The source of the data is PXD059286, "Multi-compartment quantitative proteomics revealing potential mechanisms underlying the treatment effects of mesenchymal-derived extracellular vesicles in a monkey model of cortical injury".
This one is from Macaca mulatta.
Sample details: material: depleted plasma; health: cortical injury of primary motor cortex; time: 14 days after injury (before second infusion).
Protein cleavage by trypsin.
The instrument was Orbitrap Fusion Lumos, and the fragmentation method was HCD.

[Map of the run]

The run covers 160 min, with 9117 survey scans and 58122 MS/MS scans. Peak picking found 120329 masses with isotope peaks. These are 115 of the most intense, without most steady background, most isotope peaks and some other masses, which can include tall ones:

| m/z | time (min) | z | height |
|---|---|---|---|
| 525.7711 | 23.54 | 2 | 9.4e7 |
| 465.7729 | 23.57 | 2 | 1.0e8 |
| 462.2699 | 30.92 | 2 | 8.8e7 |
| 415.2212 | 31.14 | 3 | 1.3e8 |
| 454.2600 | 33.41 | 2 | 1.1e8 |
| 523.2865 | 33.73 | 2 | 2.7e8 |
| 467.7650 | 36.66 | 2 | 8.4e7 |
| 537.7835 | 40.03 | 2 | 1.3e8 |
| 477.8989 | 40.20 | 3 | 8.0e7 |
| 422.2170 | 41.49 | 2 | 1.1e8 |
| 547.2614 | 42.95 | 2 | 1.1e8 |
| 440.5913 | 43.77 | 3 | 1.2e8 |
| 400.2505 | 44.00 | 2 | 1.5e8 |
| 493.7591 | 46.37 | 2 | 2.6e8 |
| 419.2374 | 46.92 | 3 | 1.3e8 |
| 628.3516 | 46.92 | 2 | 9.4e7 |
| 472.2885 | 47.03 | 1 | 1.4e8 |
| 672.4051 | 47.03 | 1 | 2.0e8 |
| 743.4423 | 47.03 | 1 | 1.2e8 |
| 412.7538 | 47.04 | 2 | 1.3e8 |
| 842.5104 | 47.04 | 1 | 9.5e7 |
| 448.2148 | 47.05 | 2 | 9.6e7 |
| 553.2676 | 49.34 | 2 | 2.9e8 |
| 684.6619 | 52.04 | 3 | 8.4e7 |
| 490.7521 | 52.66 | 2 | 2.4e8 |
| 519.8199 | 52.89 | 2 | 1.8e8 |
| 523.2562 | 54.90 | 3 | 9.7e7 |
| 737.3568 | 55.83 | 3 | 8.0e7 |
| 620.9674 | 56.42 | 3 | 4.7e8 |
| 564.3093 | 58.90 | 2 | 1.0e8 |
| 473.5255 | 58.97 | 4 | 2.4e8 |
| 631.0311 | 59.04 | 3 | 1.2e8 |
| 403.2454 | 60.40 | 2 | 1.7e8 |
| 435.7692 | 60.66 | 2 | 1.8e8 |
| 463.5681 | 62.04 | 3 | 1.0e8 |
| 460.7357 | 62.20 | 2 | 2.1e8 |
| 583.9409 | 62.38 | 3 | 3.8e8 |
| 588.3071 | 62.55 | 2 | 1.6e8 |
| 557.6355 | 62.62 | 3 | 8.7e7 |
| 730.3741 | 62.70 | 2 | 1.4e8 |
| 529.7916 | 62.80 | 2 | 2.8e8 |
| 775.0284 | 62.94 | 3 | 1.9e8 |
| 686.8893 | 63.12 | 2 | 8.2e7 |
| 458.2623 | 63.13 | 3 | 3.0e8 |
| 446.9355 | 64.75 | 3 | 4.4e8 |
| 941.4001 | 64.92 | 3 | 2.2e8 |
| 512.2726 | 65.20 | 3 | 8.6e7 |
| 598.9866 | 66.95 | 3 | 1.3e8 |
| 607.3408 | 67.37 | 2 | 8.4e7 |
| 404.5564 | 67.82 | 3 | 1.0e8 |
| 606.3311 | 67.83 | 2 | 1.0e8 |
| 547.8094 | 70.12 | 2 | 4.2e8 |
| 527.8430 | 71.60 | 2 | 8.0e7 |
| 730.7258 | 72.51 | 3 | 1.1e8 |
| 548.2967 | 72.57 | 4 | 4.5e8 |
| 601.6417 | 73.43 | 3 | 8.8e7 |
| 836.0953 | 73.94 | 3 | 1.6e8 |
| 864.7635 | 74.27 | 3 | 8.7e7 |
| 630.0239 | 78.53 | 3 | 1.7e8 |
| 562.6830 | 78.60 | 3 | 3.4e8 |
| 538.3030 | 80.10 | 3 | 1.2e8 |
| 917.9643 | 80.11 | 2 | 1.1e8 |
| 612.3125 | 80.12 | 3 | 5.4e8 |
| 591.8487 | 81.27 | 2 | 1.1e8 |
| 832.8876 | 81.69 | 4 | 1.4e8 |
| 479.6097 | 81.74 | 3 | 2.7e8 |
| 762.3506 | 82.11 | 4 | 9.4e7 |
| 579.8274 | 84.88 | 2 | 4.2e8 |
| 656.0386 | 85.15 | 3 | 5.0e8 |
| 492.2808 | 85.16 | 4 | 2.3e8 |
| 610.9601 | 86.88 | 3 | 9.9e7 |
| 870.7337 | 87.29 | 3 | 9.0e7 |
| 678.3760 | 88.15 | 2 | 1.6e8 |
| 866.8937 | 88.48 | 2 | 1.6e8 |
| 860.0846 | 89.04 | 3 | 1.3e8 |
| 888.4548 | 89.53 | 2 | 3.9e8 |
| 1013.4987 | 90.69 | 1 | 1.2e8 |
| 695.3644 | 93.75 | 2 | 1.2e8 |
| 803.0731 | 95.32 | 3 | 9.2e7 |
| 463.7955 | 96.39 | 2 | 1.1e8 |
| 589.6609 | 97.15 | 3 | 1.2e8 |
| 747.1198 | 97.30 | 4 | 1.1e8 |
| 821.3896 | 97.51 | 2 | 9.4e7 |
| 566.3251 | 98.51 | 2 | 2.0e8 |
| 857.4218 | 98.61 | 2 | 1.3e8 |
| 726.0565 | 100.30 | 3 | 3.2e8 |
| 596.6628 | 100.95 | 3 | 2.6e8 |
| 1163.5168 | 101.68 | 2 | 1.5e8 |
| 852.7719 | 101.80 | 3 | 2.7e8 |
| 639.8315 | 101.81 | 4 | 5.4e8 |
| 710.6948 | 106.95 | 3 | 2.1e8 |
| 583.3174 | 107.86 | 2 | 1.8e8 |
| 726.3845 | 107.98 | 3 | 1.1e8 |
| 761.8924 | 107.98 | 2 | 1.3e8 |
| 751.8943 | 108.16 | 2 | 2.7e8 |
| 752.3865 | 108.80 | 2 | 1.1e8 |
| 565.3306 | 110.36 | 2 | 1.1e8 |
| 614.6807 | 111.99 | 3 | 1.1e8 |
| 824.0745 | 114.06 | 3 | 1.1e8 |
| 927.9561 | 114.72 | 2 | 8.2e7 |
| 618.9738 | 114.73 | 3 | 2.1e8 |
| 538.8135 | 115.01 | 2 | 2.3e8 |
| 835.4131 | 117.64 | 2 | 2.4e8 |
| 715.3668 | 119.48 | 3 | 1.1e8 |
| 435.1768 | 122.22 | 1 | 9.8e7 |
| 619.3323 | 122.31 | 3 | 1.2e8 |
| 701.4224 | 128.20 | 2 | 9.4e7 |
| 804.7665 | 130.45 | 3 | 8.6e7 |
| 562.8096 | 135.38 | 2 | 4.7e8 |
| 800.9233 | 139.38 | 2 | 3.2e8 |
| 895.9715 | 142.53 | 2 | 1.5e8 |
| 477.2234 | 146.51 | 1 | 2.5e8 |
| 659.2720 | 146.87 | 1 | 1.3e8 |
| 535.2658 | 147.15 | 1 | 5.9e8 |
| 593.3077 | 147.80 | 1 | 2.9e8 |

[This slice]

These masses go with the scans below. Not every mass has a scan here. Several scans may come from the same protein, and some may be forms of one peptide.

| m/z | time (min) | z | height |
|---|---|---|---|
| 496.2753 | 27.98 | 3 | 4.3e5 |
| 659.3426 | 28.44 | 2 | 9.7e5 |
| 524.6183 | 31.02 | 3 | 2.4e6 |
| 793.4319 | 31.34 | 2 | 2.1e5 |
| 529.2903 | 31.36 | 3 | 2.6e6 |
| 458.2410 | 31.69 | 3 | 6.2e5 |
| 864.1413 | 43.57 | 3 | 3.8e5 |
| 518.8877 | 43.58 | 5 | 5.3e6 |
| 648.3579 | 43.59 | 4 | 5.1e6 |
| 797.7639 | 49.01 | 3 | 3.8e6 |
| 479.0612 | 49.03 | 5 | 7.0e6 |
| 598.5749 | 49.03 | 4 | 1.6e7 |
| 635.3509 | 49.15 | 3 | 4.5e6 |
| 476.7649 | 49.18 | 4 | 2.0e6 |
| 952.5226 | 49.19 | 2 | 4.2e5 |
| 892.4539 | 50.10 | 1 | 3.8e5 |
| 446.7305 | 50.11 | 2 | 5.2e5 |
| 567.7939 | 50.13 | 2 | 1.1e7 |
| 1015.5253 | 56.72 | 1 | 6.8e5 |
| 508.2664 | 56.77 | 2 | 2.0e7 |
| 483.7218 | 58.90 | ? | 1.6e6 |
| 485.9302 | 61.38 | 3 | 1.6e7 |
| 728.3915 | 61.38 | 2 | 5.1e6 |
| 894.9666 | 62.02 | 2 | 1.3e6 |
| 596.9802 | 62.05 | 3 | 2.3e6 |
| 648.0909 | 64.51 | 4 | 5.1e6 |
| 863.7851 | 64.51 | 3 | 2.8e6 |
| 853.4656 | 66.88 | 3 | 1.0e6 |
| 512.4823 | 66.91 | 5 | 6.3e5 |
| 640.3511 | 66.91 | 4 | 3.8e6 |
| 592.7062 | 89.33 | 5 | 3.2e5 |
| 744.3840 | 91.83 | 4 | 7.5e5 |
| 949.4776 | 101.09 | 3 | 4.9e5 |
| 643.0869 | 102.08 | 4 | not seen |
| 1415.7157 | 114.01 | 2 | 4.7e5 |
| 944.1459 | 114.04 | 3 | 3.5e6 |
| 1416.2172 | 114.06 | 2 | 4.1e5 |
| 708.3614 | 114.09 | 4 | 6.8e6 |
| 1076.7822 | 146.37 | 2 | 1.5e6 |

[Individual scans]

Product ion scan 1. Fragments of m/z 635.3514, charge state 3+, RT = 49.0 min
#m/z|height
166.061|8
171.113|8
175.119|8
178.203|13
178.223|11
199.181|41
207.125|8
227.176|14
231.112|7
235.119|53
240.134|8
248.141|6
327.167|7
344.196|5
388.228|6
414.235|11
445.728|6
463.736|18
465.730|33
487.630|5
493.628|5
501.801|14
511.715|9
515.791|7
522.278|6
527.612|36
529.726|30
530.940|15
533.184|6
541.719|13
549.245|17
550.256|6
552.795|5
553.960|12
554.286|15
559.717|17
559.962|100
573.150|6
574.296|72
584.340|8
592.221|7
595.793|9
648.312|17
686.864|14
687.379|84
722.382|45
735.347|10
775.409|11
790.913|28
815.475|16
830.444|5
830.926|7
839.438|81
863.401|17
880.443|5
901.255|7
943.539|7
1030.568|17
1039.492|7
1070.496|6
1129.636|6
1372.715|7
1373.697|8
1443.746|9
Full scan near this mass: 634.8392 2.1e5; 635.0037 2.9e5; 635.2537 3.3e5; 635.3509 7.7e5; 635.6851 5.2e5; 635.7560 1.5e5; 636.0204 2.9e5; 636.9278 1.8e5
Shortlist:
1. LLPHANEVSQKIGENVR (99%)
What each peak is:
- internal IG, 171.113
- y1, 175.119
- a2, 199.181
- internal PH-CO, 207.125
- b2, 227.176
- internal PH, 235.119
- y6^2, 344.196
- y3, 388.228
- y9^2, 515.791
- y14^3, 527.612
- internal PHANE, 549.245
- y15^3, 559.962
- y5, 574.296
- internal PHANEV, 648.312
- y12^2, 686.864
- y6, 687.379
- y13^2, 722.382
- b7, 775.409
- y14^2, 790.913
- y7, 815.475
- y15-H2O^2, 830.444
- y15-NH3^2, 830.926
- y15^2, 839.438
- y8, 943.539
- y9, 1030.568
- y10, 1129.636
- y12, 1372.715
- y13, 1443.746

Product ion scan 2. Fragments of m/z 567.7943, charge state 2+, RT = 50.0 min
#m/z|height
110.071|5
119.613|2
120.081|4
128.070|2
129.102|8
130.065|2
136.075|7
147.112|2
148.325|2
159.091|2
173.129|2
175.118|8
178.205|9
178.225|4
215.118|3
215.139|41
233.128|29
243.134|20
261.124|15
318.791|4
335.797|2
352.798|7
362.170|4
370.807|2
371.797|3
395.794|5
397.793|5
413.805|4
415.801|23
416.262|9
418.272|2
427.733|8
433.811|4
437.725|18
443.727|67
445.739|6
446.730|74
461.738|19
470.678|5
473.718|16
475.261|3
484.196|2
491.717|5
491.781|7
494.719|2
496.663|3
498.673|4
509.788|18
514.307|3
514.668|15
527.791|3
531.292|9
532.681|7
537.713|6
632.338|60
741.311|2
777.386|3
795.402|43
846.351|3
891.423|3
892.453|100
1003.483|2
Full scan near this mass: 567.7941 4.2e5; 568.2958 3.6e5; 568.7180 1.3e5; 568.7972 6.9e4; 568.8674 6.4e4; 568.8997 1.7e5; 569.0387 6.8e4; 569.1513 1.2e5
Shortlist:
1. LEPYTDQLR (99%)
What each peak is:
- imm. Y, 136.075
- y1, 175.118
- a2, 215.139
- internal PY-CO, 233.128
- b2, 243.134
- internal PY, 261.124
- internal PYT, 362.170
- y3, 416.262
- y7-H2O^2, 437.725
- y7^2, 446.730
- y4, 531.292
- y5, 632.338
- y6-H2O, 777.386
- y6, 795.402
- y7, 892.453
- y8-H2O, 1003.483

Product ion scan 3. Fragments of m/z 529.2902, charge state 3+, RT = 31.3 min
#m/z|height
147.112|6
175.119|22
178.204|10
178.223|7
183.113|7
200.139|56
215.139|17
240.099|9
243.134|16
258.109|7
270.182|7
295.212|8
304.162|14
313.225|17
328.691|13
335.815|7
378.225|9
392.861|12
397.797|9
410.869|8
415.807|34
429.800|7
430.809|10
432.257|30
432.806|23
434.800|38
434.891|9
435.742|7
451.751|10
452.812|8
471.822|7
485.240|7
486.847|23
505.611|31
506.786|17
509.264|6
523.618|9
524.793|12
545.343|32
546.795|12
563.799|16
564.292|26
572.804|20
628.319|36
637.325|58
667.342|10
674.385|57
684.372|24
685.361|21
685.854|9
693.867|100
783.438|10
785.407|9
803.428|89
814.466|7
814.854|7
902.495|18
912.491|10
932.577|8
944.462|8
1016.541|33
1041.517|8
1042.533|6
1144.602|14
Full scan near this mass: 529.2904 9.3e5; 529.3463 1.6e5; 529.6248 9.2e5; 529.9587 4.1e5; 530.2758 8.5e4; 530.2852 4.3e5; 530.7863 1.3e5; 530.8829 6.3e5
Shortlist:
1. AKIEQNVEELKER (99%)
What each peak is:
- y1, 175.119
- b2-NH3, 183.113
- b2, 200.139
- internal IE-CO, 215.139
- internal EQ-H2O, 240.099
- internal IE, 243.134
- internal EQ, 258.109
- b3-H2O, 295.212
- y2, 304.162
- b3, 313.225
- y5-H2O^2, 328.691
- y3, 432.257
- y7^2, 451.751
- internal IEQN, 485.240
- y12^3, 505.611
- prec-NH3^3, 523.618
- y4, 545.343
- y9-H2O^2, 563.799
- y9-NH3^2, 564.292
- y9^2, 572.804
- y10-H2O^2, 628.319
- y10^2, 637.325
- b6-NH3, 667.342
- y5, 674.385
- b6, 684.372
- y11-NH3^2, 685.361
- y11^2, 693.867
- b7, 783.438
- y6, 803.428
- y7, 902.495
- b8, 912.491
- y8, 1016.541
- b9, 1041.517
- y9, 1144.602

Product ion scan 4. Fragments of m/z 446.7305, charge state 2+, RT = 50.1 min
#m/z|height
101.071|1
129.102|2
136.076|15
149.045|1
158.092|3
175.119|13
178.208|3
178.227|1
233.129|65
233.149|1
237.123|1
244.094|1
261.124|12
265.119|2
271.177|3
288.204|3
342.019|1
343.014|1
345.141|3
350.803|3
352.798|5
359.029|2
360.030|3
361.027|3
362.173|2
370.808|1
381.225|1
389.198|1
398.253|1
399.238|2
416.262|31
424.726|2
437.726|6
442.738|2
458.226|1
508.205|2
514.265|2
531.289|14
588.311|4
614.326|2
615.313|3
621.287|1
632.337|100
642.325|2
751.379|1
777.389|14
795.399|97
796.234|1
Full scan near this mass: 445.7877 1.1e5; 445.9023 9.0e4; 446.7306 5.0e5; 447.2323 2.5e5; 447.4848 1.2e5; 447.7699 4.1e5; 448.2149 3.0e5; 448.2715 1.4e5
Relative to scan 2, the neutral mass is about 242.13 Da lighter. The two peak together, so the shorter may have broken off the longer in the ion source. Recurring here: scan 2's y1, y3, y4, y5 and y6.
Shortlist:
1. PYTDQLR (99%)
What each peak is:
- imm. Q, 101.071
- imm. Y, 136.076
- y1-NH3, 158.092
- y1, 175.119
- a2, 233.129
- internal YT-CO, 237.123
- internal DQ, 244.094
- b2, 261.124
- internal YT, 265.119
- y2-NH3, 271.177
- y2, 288.204
- internal TDQ, 345.141
- b3, 362.173
- y6-H2O^2, 389.198
- y3-H2O, 398.253
- y3-NH3, 399.238
- y3, 416.262
- prec-H2O^2, 437.726
- internal TDQL, 458.226
- internal YTDQ, 508.205
- y4-NH3, 514.265
- y4, 531.289
- y5-H2O, 614.326
- y5-NH3, 615.313
- y5, 632.337
- y6-H2O, 777.389
- y6, 795.399

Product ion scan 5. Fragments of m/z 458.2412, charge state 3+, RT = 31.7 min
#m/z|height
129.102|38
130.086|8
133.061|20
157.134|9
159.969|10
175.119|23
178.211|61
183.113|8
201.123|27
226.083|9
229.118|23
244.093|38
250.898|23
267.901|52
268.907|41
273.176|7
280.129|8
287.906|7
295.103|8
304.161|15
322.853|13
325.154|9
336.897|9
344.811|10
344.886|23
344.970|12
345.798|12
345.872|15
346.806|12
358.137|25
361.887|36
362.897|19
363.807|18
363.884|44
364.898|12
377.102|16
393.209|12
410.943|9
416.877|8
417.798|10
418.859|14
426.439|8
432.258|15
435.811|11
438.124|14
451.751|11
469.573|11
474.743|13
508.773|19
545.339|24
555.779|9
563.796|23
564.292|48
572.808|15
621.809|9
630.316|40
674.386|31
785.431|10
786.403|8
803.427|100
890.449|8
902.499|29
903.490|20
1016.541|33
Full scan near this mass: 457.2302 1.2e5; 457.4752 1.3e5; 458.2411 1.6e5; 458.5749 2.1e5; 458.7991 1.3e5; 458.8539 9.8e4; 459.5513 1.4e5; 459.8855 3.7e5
Shortlist:
1. IDQNVEELKER (99%)
What each peak is:
- y1, 175.119
- a2, 201.123
- b2, 229.118
- y4^2, 273.176
- y2, 304.161
- internal DQN, 358.137
- y6-H2O^2, 393.209
- y3, 432.258
- y7^2, 451.751
- y8^2, 508.773
- y4, 545.339
- y9-H2O^2, 563.796
- y9-NH3^2, 564.292
- y9^2, 572.808
- y10-NH3^2, 621.809
- y10^2, 630.316
- y5, 674.386
- y6-NH3, 786.403
- y6, 803.427
- y7, 902.499
- y8, 1016.541

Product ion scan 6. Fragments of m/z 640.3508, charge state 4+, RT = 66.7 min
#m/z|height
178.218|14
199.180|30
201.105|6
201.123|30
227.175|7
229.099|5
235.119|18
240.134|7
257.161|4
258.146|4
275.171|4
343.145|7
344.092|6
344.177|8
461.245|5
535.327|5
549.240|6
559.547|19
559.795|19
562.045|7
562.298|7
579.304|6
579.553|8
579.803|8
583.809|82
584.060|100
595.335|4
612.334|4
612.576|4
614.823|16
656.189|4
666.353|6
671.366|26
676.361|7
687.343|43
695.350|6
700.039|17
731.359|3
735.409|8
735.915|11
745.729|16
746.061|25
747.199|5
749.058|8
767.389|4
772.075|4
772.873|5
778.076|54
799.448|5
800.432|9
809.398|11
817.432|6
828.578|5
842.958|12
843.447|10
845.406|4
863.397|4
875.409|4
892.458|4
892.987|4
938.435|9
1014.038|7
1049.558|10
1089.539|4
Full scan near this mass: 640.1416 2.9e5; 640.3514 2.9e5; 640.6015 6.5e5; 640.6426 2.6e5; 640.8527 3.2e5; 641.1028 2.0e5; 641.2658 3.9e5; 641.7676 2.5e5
Against scan 1, this peptide measures about 654.34 Da heavier. The peaks in common include that scan's b2. Moved by the same mass, divided by the ion's charge: that scan's y6^2 to 671.366 (y11^2 here), y9^2 to 842.958 (y14^2 here), y12^2 to 1014.038 (y17^2 here), y13^2 to 1049.558 (y18^2 here), y14^3 to 745.729 (y19^3 here).
Shortlist:
1. LLPHANEVSQKIGENVRELQQR (90%)
What each peak is:
- a2, 199.180
- b2, 227.175
- internal PHANE, 549.240
- y19^4, 559.547
- y19^4 iso1, 559.795
- y20^4, 583.809
- y20^4 iso1, 584.060
- y15^3, 595.335
- y10^2, 614.823
- y11^2, 671.366
- y17^3, 676.361
- y18^3, 700.039
- y12^2, 735.409
- y12^2 iso1, 735.915
- y19^3, 745.729
- y19^3 iso1, 746.061
- y20^3, 778.076
- y13^2, 799.448
- y14^2, 842.958
- y17^2, 1014.038
- y18^2, 1049.558

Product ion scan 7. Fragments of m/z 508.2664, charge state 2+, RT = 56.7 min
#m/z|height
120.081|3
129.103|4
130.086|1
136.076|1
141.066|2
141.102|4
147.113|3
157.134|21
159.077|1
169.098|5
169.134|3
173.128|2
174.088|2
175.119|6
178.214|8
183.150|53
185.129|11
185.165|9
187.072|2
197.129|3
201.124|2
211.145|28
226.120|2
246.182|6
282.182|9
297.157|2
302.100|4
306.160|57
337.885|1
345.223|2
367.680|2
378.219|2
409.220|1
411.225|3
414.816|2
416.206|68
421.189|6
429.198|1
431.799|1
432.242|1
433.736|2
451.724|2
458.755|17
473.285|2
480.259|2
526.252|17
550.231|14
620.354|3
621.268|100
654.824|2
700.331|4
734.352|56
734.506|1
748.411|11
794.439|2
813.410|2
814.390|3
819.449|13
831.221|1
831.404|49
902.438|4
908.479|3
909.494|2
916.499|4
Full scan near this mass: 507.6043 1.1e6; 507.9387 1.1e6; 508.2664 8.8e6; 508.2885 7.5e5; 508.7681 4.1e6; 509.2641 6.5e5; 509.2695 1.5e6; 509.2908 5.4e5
Shortlist:
1. LAPLAEDMR (99%)
What each peak is:
- internal AP-CO, 141.102
- a2, 157.134
- internal AP, 169.098
- y1, 175.119
- internal PL-CO, 183.150
- b2, 185.129
- internal PL, 211.145
- b3, 282.182
- y2, 306.160
- y6^2, 367.680
- internal PLAE, 411.225
- y7^2, 416.206
- y3, 421.189
- internal LAED, 429.198
- y8^2, 451.724
- internal PLAED, 526.252
- y4, 550.231
- y5, 621.268
- y6, 734.352
- y7, 831.404
- y8, 902.438

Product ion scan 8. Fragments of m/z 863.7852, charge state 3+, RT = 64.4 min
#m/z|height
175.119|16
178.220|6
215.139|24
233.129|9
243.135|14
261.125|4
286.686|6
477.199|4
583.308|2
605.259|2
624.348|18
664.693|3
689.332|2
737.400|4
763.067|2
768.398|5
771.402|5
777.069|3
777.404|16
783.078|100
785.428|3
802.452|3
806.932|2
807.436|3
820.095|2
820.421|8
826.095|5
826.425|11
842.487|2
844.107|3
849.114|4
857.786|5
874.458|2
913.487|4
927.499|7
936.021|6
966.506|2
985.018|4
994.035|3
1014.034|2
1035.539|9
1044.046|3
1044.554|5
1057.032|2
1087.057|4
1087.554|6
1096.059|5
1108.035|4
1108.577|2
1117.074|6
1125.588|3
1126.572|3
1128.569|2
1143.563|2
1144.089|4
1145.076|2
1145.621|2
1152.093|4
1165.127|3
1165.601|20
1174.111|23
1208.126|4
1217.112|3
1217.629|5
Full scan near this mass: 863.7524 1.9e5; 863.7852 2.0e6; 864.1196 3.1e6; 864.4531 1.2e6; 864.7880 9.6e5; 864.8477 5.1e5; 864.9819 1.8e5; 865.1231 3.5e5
Relative to scan 2, the neutral mass is about 1454.76 Da heavier. Recurring here: that scan's b2 and y1. Moved by the same mass, divided by the ion's charge: scan 2's y7^2 to 1174.111 (y19^2 here).
Shortlist:
1. LEPYTDQLRTQVNTQTEQLRR (99%)
What each peak is:
- y1, 175.119
- a2, 215.139
- b2, 243.135
- y4^2, 286.686
- internal PYTD, 477.199
- internal PYTDQ, 605.259
- y12^2, 737.400
- y19^3, 783.078
- y6-NH3, 785.428
- y6, 802.452
- y13-NH3^2, 806.932
- y13-NH3^2 iso1, 807.436
- y20^3, 826.095
- y20^3 iso1, 826.425
- prec-H2O^3, 857.786
- y7-NH3, 913.487
- y15-NH3^2, 927.499
- y15^2, 936.021
- y16-NH3^2, 985.018
- y17-NH3^2, 1035.539
- y17^2, 1044.046
- y17^2 iso1, 1044.554
- y18-NH3^2, 1117.074
- y18^2, 1125.588
- y9-NH3, 1128.569
- y9, 1145.621
- y19-H2O^2, 1165.127
- y19-NH3^2, 1165.601
- y19^2, 1174.111
- b20^2, 1208.126
- b10, 1217.629

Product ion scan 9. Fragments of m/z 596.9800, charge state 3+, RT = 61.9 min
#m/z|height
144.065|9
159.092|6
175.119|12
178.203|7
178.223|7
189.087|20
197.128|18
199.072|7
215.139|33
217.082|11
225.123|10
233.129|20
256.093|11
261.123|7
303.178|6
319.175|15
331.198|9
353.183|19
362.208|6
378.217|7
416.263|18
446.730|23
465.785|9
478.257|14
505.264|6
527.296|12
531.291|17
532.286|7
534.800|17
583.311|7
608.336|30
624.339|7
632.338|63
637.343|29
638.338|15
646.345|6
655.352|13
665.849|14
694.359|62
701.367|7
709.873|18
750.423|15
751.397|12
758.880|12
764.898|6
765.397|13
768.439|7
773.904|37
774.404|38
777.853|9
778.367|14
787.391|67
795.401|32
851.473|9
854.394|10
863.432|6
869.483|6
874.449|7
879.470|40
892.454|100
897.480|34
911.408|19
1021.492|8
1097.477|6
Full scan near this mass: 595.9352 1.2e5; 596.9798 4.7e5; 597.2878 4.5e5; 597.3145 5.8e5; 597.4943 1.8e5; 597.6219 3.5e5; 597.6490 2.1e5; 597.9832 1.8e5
Compared with scan 2, this peptide measures about 654.34 Da heavier. Recurring here: scan 2's y1, y3, y4, y5, y6, y7 and y7^2. Moved by the same mass: scan 2's b2 to 897.480 (b7 here).
Shortlist:
1. ELQQRLEPYTDQLR (99%)
What each peak is:
- y1, 175.119
- internal TD-CO, 189.087
- internal TD-H2O, 199.072
- a2, 215.139
- internal TD, 217.082
- b2-H2O, 225.123
- internal PY-CO, 233.129
- internal PY, 261.123
- b5-H2O^2, 319.175
- b3-H2O, 353.183
- y3, 416.263
- y7^2, 446.730
- internal QRLE, 527.296
- y4, 531.291
- y5, 632.338
- b5-H2O, 637.343
- b5, 655.352
- y11-NH3^2, 701.367
- y11^2, 709.873
- b6-H2O, 750.423
- y12-H2O^2, 764.898
- y12-NH3^2, 765.397
- b6, 768.439
- y12^2, 773.904
- y12^2 iso1, 774.404
- y6-NH3, 778.367
- y6, 795.401
- a7, 869.483
- y7-H2O, 874.449
- b7-H2O, 879.470
- y7, 892.454
- b7, 897.480
- y8, 1021.492

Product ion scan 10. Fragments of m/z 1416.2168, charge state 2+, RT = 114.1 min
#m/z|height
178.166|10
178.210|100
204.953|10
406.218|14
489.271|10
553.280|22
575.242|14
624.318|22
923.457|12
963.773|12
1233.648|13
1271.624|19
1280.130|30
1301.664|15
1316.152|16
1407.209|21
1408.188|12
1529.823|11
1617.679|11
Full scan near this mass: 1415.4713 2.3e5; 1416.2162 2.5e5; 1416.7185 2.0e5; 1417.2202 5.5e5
Shortlist:
1. SLAPYAQDAQEKLNHQLEGLAFQMK via the M+1 peak (90%)
What each peak is:
- y3, 406.218
- y4, 553.280
- internal PYAQD, 575.242
- y5, 624.318
- y8, 923.457
- y22-NH3^2, 1271.624
- y22^2, 1280.130
- y11, 1301.664
- prec-NH3^2, 1407.209

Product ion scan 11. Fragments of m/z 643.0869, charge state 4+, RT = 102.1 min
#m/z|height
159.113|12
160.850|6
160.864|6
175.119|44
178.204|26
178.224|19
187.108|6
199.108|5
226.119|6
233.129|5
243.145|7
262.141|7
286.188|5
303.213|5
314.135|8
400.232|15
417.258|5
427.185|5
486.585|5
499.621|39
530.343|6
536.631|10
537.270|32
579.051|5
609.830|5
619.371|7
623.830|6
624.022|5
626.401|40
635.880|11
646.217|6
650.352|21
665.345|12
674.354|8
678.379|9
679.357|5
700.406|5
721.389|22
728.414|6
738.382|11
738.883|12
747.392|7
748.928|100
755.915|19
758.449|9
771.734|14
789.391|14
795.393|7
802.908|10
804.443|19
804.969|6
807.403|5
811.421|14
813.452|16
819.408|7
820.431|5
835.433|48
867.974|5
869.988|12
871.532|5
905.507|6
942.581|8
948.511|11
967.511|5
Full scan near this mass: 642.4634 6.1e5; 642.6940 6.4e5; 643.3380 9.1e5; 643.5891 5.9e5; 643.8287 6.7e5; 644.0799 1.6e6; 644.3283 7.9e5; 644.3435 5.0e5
Shortlist:
1. EAVEHLQKSELTQQLNALFQDK (90%)
What each peak is:
- y2, 262.141
- y4, 537.270
- b11-H2O^2, 623.830
- y5, 650.352
- b12-H2O^2, 674.354
- y6, 721.389
- b13-H2O^2, 738.382
- b13-NH3^2, 738.883
- b13^2, 747.392
- b7-H2O, 789.391
- b14-NH3^2, 802.908
- b7, 807.403
- b14^2, 811.421
- y7, 835.433
- y8, 948.511

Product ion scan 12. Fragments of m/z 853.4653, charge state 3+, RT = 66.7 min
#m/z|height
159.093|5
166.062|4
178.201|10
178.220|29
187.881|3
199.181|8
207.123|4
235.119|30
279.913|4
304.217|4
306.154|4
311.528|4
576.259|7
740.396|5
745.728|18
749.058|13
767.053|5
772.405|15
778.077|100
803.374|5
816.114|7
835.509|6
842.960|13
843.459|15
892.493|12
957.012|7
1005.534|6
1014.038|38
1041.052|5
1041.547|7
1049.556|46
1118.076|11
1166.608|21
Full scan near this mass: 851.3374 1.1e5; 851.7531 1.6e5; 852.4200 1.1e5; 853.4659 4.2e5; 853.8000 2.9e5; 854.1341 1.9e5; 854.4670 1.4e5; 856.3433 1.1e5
Same neutral mass as scan 6, at another charge and at about the same time. Recurring here: scan 6's y14^2, y17^2, y18^2, y19^3 and y20^3.
Shortlist:
1. LLPHANEVSQKIGENVRELQQR (90%)
What each peak is:
- a2, 199.181
- internal PHA, 306.154
- y19^3, 745.728
- y20^3, 778.077
- y14^2, 842.960
- y14^2 iso1, 843.459
- y15^2, 892.493
- y16^2, 957.012
- y17-NH3^2, 1005.534
- y17^2, 1014.038
- y18-NH3^2, 1041.052
- y18-NH3^2 iso1, 1041.547
- y18^2, 1049.556
- y19^2, 1118.076
- y20^2, 1166.608

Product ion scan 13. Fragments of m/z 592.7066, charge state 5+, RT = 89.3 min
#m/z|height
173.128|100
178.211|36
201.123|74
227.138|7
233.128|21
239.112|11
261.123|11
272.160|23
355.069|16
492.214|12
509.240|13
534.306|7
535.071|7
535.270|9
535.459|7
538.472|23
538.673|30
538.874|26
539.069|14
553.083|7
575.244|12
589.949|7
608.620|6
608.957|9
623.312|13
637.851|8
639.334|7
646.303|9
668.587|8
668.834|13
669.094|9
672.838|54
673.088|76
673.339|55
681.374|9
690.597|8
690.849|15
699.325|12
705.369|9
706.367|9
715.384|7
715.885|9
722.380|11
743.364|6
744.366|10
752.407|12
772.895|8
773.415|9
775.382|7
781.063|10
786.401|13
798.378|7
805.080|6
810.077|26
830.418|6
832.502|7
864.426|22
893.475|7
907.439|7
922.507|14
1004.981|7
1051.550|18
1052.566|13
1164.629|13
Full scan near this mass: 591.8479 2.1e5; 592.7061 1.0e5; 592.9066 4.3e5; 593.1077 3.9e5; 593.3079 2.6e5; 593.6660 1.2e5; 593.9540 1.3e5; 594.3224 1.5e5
Shortlist:
1. SLAPYAQDAQEKLN[Deamidated]HQLEGLAFQMKK (90%)
2. SLAPYAQDAQEKLNHQ[Deamidated]LEGLAFQMKK (5%)
What each peak is for the first candidate:
- a2, 173.128
- b2, 201.123
- b3, 272.160
- y4, 534.306
- internal FQMK, 535.270
- y23^5, 538.472
- y23^5 iso1, 538.673
- y23^5 iso2, 538.874
- internal PYAQD, 575.244
- y11-H2O^2, 637.851
- y5, 681.374
- y18^3, 705.369
- y12-H2O^2, 706.367
- y12^2, 715.384
- y12^2 iso1, 715.885
- y6, 752.407
- y13^2, 772.895
- y20^3, 786.401
- y21^3, 810.077
- y22^3, 864.426
- y15^2, 893.475
- y8, 922.507
- y9, 1051.550
- y10, 1164.629

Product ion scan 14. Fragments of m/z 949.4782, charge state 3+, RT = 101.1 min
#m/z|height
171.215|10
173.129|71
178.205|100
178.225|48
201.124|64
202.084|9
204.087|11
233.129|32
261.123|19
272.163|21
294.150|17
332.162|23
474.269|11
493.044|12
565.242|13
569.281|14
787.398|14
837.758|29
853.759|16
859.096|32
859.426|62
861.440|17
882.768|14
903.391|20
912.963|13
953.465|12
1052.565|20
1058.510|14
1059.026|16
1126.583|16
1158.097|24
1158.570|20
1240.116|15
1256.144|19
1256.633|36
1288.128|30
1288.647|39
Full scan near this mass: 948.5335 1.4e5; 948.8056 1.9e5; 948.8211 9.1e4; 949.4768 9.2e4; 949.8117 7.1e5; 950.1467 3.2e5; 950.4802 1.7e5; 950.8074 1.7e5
Shortlist:
1. SLAPYAQDAQEKLNHQLEGLAFQM[Oxidation]K (90%)
What each peak is:
- a2, 173.129
- b2, 201.124
- b3, 272.163
- y2, 294.150
- internal APY, 332.162
- y4, 569.281
- y22^3, 859.096
- y22^3 iso1, 859.426
- y9, 1052.565
- y18^2, 1058.510
- y20^2, 1158.097
- y22-CH4SO^2, 1256.144
- y22^2, 1288.128

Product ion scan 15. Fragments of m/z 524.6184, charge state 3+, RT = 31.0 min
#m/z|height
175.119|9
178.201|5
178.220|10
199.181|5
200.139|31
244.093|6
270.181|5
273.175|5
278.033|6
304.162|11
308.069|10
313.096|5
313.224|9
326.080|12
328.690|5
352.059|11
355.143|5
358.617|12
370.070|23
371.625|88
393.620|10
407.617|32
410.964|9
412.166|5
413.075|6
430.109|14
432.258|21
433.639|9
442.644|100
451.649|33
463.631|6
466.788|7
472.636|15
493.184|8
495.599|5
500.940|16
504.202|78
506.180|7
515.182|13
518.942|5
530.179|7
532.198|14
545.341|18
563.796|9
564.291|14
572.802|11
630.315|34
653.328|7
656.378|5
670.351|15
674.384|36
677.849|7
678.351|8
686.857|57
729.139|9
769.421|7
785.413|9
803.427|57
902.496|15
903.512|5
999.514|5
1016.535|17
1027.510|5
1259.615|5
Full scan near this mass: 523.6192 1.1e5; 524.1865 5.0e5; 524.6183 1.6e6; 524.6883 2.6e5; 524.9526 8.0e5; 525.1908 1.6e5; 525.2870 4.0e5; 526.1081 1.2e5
Compared with scan 5, the neutral mass is about 199.13 Da heavier. Recurring here: scan 5's y4, y4^2, y5, y6, y7, y8, y9^2 and y10^2.
Shortlist:
1. AKIDQNVEELKER (99%)
What each peak is:
- y1, 175.119
- b2, 200.139
- internal DQ, 244.093
- y4^2, 273.175
- y2, 304.162
- b3, 313.224
- y5-H2O^2, 328.690
- y3, 432.258
- y12^3, 500.940
- prec-NH3^3, 518.942
- y4, 545.341
- y9-H2O^2, 563.796
- y9-NH3^2, 564.291
- y9^2, 572.802
- y10^2, 630.315
- b6-NH3, 653.328
- y5-H2O, 656.378
- b6, 670.351
- y5, 674.384
- y11-H2O^2, 677.849
- y11-NH3^2, 678.351
- y11^2, 686.857
- b7, 769.421
- y6-H2O, 785.413
- y6, 803.427
- y7, 902.496
- y8-NH3, 999.514
- y8, 1016.535
- b9, 1027.510
- y10, 1259.615

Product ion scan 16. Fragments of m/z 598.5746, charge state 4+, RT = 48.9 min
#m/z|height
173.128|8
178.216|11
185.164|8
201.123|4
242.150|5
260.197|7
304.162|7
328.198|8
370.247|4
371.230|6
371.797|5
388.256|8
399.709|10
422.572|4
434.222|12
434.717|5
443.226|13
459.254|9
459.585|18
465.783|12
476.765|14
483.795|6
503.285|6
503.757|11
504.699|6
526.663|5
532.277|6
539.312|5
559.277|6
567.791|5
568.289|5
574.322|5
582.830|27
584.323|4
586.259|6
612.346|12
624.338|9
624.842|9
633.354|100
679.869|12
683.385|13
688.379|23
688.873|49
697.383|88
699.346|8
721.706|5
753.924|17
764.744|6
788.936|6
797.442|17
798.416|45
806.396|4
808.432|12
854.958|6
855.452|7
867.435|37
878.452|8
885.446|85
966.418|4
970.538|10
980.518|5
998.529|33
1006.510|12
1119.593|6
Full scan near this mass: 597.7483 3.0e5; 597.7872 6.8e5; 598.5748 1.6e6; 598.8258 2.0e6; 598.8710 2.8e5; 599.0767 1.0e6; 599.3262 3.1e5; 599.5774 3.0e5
Shortlist:
1. VLRENADSLQTSLRPHADQLK (99%)
What each peak is:
- internal SL-CO, 173.128
- a2, 185.164
- internal SL, 201.123
- internal LQ, 242.150
- y2, 260.197
- y3-H2O, 370.247
- y3-NH3, 371.230
- y3, 388.256
- b7^2, 399.709
- y11^3, 422.572
- b8-H2O^2, 434.222
- b8-NH3^2, 434.717
- b8^2, 443.226
- y4, 503.285
- y9^2, 539.312
- y5, 574.322
- y10^2, 582.830
- b5, 612.346
- y11-NH3^2, 624.842
- y11^2, 633.354
- b6, 683.385
- y12-H2O^2, 688.379
- y12-NH3^2, 688.873
- y12^2, 697.383
- y13^2, 753.924
- y20^3, 764.744
- y14-NH3^2, 788.936
- y14^2, 797.442
- b7, 798.416
- y7, 808.432
- y15^2, 854.958
- y15^2 iso1, 855.452
- b8-H2O, 867.435
- b8, 885.446
- a9, 970.538
- b9-H2O, 980.518
- b9, 998.529

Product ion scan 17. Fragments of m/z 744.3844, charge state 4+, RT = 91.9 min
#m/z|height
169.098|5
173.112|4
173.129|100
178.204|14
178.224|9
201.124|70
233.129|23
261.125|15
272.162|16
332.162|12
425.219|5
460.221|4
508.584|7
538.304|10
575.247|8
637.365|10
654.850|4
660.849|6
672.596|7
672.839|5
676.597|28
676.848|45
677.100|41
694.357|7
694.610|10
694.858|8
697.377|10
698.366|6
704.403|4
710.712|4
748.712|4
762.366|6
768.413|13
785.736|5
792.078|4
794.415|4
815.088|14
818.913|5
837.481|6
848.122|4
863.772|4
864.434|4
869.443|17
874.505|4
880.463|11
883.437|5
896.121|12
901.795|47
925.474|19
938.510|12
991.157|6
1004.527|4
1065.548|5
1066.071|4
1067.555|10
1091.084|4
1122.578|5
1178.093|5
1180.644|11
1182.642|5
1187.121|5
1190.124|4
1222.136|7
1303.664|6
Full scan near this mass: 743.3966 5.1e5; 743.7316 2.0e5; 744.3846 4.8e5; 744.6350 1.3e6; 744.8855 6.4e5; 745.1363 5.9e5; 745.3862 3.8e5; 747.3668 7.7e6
Compared with scan 14, this peptide measures about 128.10 Da heavier. The peaks in common include scan 14's b2 and b3. Shifted by that mass, divided by the ion's charge: that scan's y4 to 697.377 (y5 here), y9 to 1180.644 (y10 here), y18^2 to 1122.578 (y19^2 here), y20^2 to 1222.136 (y21^2 here), y22^3 to 901.795 (y23^3 here).
Shortlist:
1. SLAPYAQDAQEKLNHQLEGLAFQM[Oxidation]KK (90%)
What each peak is:
- internal AP, 169.098
- a2, 173.129
- b2, 201.124
- y5^3, 233.129
- internal PY, 261.125
- b3, 272.162
- internal APY, 332.162
- internal PYAQ, 460.221
- internal PYAQD, 575.247
- y11^2, 654.850
- y23^4, 676.597
- y23^4 iso1, 676.848
- y23^4 iso2, 677.100
- y24^4, 694.357
- y24^4 iso1, 694.610
- y24^4 iso2, 694.858
- y5, 697.377
- y19^3, 748.712
- y6, 768.413
- y21^3, 815.088
- y22^3, 869.443
- y23^3, 901.795
- y24^3, 925.474
- y8, 938.510
- y9, 1067.555
- y19^2, 1122.578
- y20-NH3^2, 1178.093
- y10, 1180.644
- y21-CH4SO^2, 1190.124
- y21^2, 1222.136
- y22^2, 1303.664

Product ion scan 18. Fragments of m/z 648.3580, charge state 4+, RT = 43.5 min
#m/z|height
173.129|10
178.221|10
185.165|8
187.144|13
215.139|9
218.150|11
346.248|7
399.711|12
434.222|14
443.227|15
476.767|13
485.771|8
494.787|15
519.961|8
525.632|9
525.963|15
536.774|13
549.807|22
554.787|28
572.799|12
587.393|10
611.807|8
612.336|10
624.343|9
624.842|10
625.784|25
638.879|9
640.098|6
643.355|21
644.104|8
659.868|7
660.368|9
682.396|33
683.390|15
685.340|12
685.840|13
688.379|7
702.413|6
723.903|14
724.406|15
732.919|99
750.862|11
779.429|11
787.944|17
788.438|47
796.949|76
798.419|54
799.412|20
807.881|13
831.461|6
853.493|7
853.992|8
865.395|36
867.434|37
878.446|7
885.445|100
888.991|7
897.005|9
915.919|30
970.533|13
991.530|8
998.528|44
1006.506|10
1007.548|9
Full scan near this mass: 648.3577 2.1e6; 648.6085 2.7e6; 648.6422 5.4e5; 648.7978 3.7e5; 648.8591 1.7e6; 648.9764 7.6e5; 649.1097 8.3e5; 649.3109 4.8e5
Relative to scan 16, this peptide measures about 199.13 Da heavier. The peaks in common include scan 16's b6, b7, b7^2, b8, b8^2 and b9. Shifted by that mass, divided by the ion's charge: that scan's y3 to 587.393 (y5 here), y4 to 702.413 (y6 here), y9^2 to 638.879 (y11^2 here), y10^2 to 682.396 (y12^2 here), y11^2 to 732.919 (y13^2 here).
Shortlist:
1. VLRENADSLQTSLRPHADQLKAK (99%)
What each peak is:
- a2, 185.165
- y2, 218.150
- y3, 346.248
- b7^2, 399.711
- b8-H2O^2, 434.222
- b8^2, 443.227
- b10-H2O^2, 554.787
- y5, 587.393
- y11^2, 638.879
- prec-NH3^4, 644.104
- y18^3, 660.368
- y12^2, 682.396
- b6, 683.390
- y6, 702.413
- y13-NH3^2, 724.406
- y13^2, 732.919
- y14-H2O^2, 787.944
- y14-NH3^2, 788.438
- y14^2, 796.949
- b7, 798.419
- y15^2, 853.493
- y15^2 iso1, 853.992
- b8-H2O, 867.434
- b8, 885.445
- y16^2, 897.005
- a9, 970.533
- b9, 998.528

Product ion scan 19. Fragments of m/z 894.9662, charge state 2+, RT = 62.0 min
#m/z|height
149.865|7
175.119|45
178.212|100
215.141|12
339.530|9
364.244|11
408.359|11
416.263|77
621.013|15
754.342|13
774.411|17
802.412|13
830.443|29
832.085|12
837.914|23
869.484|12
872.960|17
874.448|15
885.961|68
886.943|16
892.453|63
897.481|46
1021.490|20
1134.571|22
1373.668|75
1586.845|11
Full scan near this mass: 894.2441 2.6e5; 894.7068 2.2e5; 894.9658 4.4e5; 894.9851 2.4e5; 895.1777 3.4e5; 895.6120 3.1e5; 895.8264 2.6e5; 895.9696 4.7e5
The same neutral mass as scan 9, in a different charge state and at about the same time. The peaks in common include scan 9's b7, y1, y3, y7 and y8.
Shortlist:
1. ELQQRLEPYTDQLR (90%)
What each peak is:
- y1, 175.119
- a2, 215.141
- y3, 416.263
- y13^2, 830.443
- a7, 869.484
- y7-H2O, 874.448
- prec-H2O^2, 885.961
- y7, 892.453
- b7, 897.481
- y8, 1021.490
- y9, 1134.571
- b11, 1373.668

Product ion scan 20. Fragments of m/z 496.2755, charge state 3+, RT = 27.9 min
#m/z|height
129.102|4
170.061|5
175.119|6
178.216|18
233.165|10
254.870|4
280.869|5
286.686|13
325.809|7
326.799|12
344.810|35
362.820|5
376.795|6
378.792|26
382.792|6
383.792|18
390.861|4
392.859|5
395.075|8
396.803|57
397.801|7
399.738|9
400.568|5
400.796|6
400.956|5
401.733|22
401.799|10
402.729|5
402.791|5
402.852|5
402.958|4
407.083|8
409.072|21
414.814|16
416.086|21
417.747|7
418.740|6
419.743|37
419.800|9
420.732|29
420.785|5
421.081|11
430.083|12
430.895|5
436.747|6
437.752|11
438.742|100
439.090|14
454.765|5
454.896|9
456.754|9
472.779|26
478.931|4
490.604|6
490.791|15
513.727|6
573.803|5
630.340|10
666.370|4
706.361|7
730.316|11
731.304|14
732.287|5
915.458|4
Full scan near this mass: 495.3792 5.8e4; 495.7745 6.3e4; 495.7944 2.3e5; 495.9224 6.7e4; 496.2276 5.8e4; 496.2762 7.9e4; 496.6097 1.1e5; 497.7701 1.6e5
Shortlist:
1. ARISASAEELRQR (90%)
What each peak is:
- y1, 175.119
- y4^2, 286.686
- prec-NH3^3, 490.604
- y10^2, 573.803
- y11^2, 630.340
- b9, 915.458

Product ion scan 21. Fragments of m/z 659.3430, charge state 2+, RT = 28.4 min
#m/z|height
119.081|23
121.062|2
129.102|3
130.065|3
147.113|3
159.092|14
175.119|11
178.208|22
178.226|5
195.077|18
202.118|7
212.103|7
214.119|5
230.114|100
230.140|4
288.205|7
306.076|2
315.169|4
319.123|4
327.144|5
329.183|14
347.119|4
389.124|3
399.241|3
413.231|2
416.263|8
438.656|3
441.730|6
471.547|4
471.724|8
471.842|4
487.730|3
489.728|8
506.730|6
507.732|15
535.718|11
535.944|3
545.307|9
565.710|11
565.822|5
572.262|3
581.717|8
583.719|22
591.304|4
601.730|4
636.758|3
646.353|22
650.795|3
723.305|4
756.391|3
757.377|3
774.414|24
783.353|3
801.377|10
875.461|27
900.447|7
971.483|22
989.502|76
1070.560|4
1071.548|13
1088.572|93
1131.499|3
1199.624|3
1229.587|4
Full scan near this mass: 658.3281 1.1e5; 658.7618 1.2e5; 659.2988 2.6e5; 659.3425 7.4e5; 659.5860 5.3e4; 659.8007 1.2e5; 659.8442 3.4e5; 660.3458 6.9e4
Shortlist:
1. TQVNTQTEQLR (99%)
What each peak is:
- y1, 175.119
- a2, 202.118
- b2-H2O, 212.103
- internal VN, 214.119
- b2, 230.114
- y2, 288.205
- y5-NH3^2, 315.169
- b3, 329.183
- y3, 416.263
- y4, 545.307
- y5, 646.353
- y6, 774.414
- y7, 875.461
- y8, 989.502
- y9-H2O, 1070.560
- y9-NH3, 1071.548
- y9, 1088.572

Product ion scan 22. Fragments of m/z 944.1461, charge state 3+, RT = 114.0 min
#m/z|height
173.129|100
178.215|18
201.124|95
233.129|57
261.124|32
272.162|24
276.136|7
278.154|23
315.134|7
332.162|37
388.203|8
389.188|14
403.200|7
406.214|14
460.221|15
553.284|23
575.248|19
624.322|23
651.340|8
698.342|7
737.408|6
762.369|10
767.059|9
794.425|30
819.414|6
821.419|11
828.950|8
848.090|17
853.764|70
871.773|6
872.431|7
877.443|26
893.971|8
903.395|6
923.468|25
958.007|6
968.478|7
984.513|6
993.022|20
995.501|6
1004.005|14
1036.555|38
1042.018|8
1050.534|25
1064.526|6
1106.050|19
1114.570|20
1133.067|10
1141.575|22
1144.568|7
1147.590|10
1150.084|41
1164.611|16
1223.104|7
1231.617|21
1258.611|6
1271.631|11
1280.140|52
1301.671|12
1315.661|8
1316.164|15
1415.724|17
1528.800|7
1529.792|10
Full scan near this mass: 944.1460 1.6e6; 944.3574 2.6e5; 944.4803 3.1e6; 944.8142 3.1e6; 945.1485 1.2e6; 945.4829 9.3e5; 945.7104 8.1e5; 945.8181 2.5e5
Against scan 14, the neutral mass is about 16.00 Da lighter. Shared peaks include that scan's b2 and b3. Shifted by that mass, divided by the ion's charge: scan 14's y2 to 278.154, y4 to 553.284, y9 to 1036.555, y18^2 to 1050.534, y20^2 to 1150.084.
Shortlist:
1. SLAPYAQDAQEKLNHQLEGLAFQMK (99%)
What each peak is:
- a2, 173.129
- b2, 201.124
- internal PY-CO, 233.129
- internal PY, 261.124
- b3, 272.162
- internal FQ, 276.136
- y2, 278.154
- internal AQD, 315.134
- internal APY, 332.162
- y3-H2O, 388.203
- y3-NH3, 389.188
- internal APYA, 403.200
- y3, 406.214
- internal PYAQ, 460.221
- y4, 553.284
- internal PYAQD, 575.248
- y5, 624.322
- y11^2, 651.340
- y6, 737.408
- y7, 794.425
- y14^2, 828.950
- y22^3, 853.764
- y23^3, 877.443
- y8, 923.468
- y17-NH3^2, 984.513
- y17^2, 993.022
- y9, 1036.555
- y18-NH3^2, 1042.018
- y18^2, 1050.534
- y19-NH3^2, 1106.050
- y19^2, 1114.570
- y20-NH3^2, 1141.575
- y10-NH3, 1147.590
- y20^2, 1150.084
- y10, 1164.611
- y21-NH3^2, 1223.104
- y21^2, 1231.617
- y22-NH3^2, 1271.631
- y22^2, 1280.140
- y11, 1301.671
- y23^2, 1315.661
- y23^2 iso1, 1316.164
- b13, 1415.724
- y13, 1528.800
- y13 iso1, 1529.792

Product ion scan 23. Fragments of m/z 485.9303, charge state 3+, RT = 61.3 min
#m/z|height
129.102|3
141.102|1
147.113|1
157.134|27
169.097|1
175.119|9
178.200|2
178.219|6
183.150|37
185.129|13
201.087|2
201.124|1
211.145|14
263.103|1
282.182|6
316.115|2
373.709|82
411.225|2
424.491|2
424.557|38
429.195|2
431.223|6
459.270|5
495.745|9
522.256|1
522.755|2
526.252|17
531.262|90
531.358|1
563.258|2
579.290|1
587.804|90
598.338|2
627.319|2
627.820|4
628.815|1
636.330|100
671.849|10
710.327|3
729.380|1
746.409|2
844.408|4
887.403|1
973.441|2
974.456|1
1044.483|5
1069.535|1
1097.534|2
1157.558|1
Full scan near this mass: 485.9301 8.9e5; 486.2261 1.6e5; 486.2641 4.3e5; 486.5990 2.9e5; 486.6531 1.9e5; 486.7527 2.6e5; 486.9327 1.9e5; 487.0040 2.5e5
Relative to scan 7, the neutral mass is about 440.25 Da heavier. Shared peaks include that scan's b2, b3 and y1. Moved by the same mass, divided by the ion's charge: scan 7's y2 to 746.409 (y6 here), y6^2 to 587.804 (y10^2 here), y7^2 to 636.330 (y11^2 here), y8^2 to 671.849 (y12^2 here).
Shortlist:
1. LAPLAEDMRGNLR (99%)
What each peak is:
- internal AP-CO, 141.102
- a2, 157.134
- internal AP, 169.097
- y1, 175.119
- internal PL-CO, 183.150
- b2, 185.129
- internal AE, 201.087
- internal PL, 211.145
- b3, 282.182
- internal AED, 316.115
- y6^2, 373.709
- internal PLAE, 411.225
- y11^3, 424.557
- y7^2, 431.223
- y4, 459.270
- y8^2, 495.745
- y9-H2O^2, 522.256
- internal PLAED, 526.252
- y9^2, 531.262
- y10-NH3^2, 579.290
- y10^2, 587.804
- y5-NH3, 598.338
- y11-NH3^2, 627.820
- y11^2, 636.330
- y12^2, 671.849
- y6-NH3, 729.380
- y6, 746.409
- y7-NH3, 844.408
- y9-NH3, 1044.483

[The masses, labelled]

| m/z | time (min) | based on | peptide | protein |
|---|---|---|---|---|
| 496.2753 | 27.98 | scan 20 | ARISASAEELRQR | APOA4 |
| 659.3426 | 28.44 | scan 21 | TQVNTQTEQLR | APOA4 |
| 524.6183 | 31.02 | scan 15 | AKIDQNVEELKER | a variant or close relative of APOA4 |
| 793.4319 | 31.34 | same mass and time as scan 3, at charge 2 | AKIEQNVEELKER | APOA4 |
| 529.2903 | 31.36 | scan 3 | AKIEQNVEELKER | APOA4 |
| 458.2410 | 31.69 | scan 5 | IDQNVEELKER | a variant or close relative of APOA4 |
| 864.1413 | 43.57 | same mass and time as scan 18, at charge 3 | VLRENADSLQTSLRPHADQLKAK | APOA4 |
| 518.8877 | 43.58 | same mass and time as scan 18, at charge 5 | VLRENADSLQTSLRPHADQLKAK | APOA4 |
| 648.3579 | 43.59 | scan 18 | VLRENADSLQTSLRPHADQLKAK | APOA4 |
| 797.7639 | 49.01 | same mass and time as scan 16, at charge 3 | VLRENADSLQTSLRPHADQLK | APOA4 |
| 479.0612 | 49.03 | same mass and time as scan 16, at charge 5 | VLRENADSLQTSLRPHADQLK | APOA4 |
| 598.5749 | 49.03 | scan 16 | VLRENADSLQTSLRPHADQLK | APOA4 |
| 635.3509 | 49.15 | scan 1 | LLPHANEVSQKIGENVR | APOA4 |
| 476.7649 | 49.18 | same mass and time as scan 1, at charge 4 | LLPHANEVSQKIGENVR | APOA4 |
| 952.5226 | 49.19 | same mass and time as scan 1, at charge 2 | LLPHANEVSQKIGENVR | APOA4 |
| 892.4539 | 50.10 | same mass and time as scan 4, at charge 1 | PYTDQLR | APOA4 |
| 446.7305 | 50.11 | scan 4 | PYTDQLR | APOA4 |
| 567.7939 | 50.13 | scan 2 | LEPYTDQLR | APOA4 |
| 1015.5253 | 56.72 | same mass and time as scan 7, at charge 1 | LAPLAEDMR | APOA4 |
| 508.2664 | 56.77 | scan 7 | LAPLAEDMR | APOA4 |
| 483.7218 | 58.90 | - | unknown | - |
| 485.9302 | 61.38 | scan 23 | LAPLAEDMRGNLR | APOA4 |
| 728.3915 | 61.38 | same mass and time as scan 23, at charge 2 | LAPLAEDMRGNLR | APOA4 |
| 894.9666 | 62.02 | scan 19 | ELQQRLEPYTDQLR | APOA4 |
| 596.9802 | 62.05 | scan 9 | ELQQRLEPYTDQLR | APOA4 |
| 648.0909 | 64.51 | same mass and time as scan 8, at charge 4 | LEPYTDQLRTQVNTQTEQLRR | APOA4 |
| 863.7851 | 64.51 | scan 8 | LEPYTDQLRTQVNTQTEQLRR | APOA4 |
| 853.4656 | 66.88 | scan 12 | LLPHANEVSQKIGENVRELQQR | APOA4 |
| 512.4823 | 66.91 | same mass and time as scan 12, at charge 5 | LLPHANEVSQKIGENVRELQQR | APOA4 |
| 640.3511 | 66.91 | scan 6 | LLPHANEVSQKIGENVRELQQR | APOA4 |
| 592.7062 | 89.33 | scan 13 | SLAPYAQDAQEKLN[Deamidated]HQLEGLAFQMKK (site uncertain) | APOA4 |
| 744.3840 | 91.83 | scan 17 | SLAPYAQDAQEKLNHQLEGLAFQM[Oxidation]KK | APOA4 |
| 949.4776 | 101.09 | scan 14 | SLAPYAQDAQEKLNHQLEGLAFQM[Oxidation]K | APOA4 |
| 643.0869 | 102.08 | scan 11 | EAVEHLQKSELTQQLNALFQDK | APOA4 |
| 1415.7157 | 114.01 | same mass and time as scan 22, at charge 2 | SLAPYAQDAQEKLNHQLEGLAFQMK | APOA4 |
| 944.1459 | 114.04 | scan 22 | SLAPYAQDAQEKLNHQLEGLAFQMK | APOA4 |
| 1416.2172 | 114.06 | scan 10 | SLAPYAQDAQEKLNHQLEGLAFQMK via the M+1 peak | APOA4 |
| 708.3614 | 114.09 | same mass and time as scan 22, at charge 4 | SLAPYAQDAQEKLNHQLEGLAFQMK | APOA4 |
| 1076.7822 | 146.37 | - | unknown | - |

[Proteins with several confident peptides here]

- Scans 1, 2, 3, 4, 5, 6, 7, 8, 9, 10, 11, 12, 13, 14, 15, 16, 17, 18, 19, 20, 21, 22 and 23: 18 peptides of Apolipoprotein A-IV (APOA4, F7FQN6) or of its close relatives.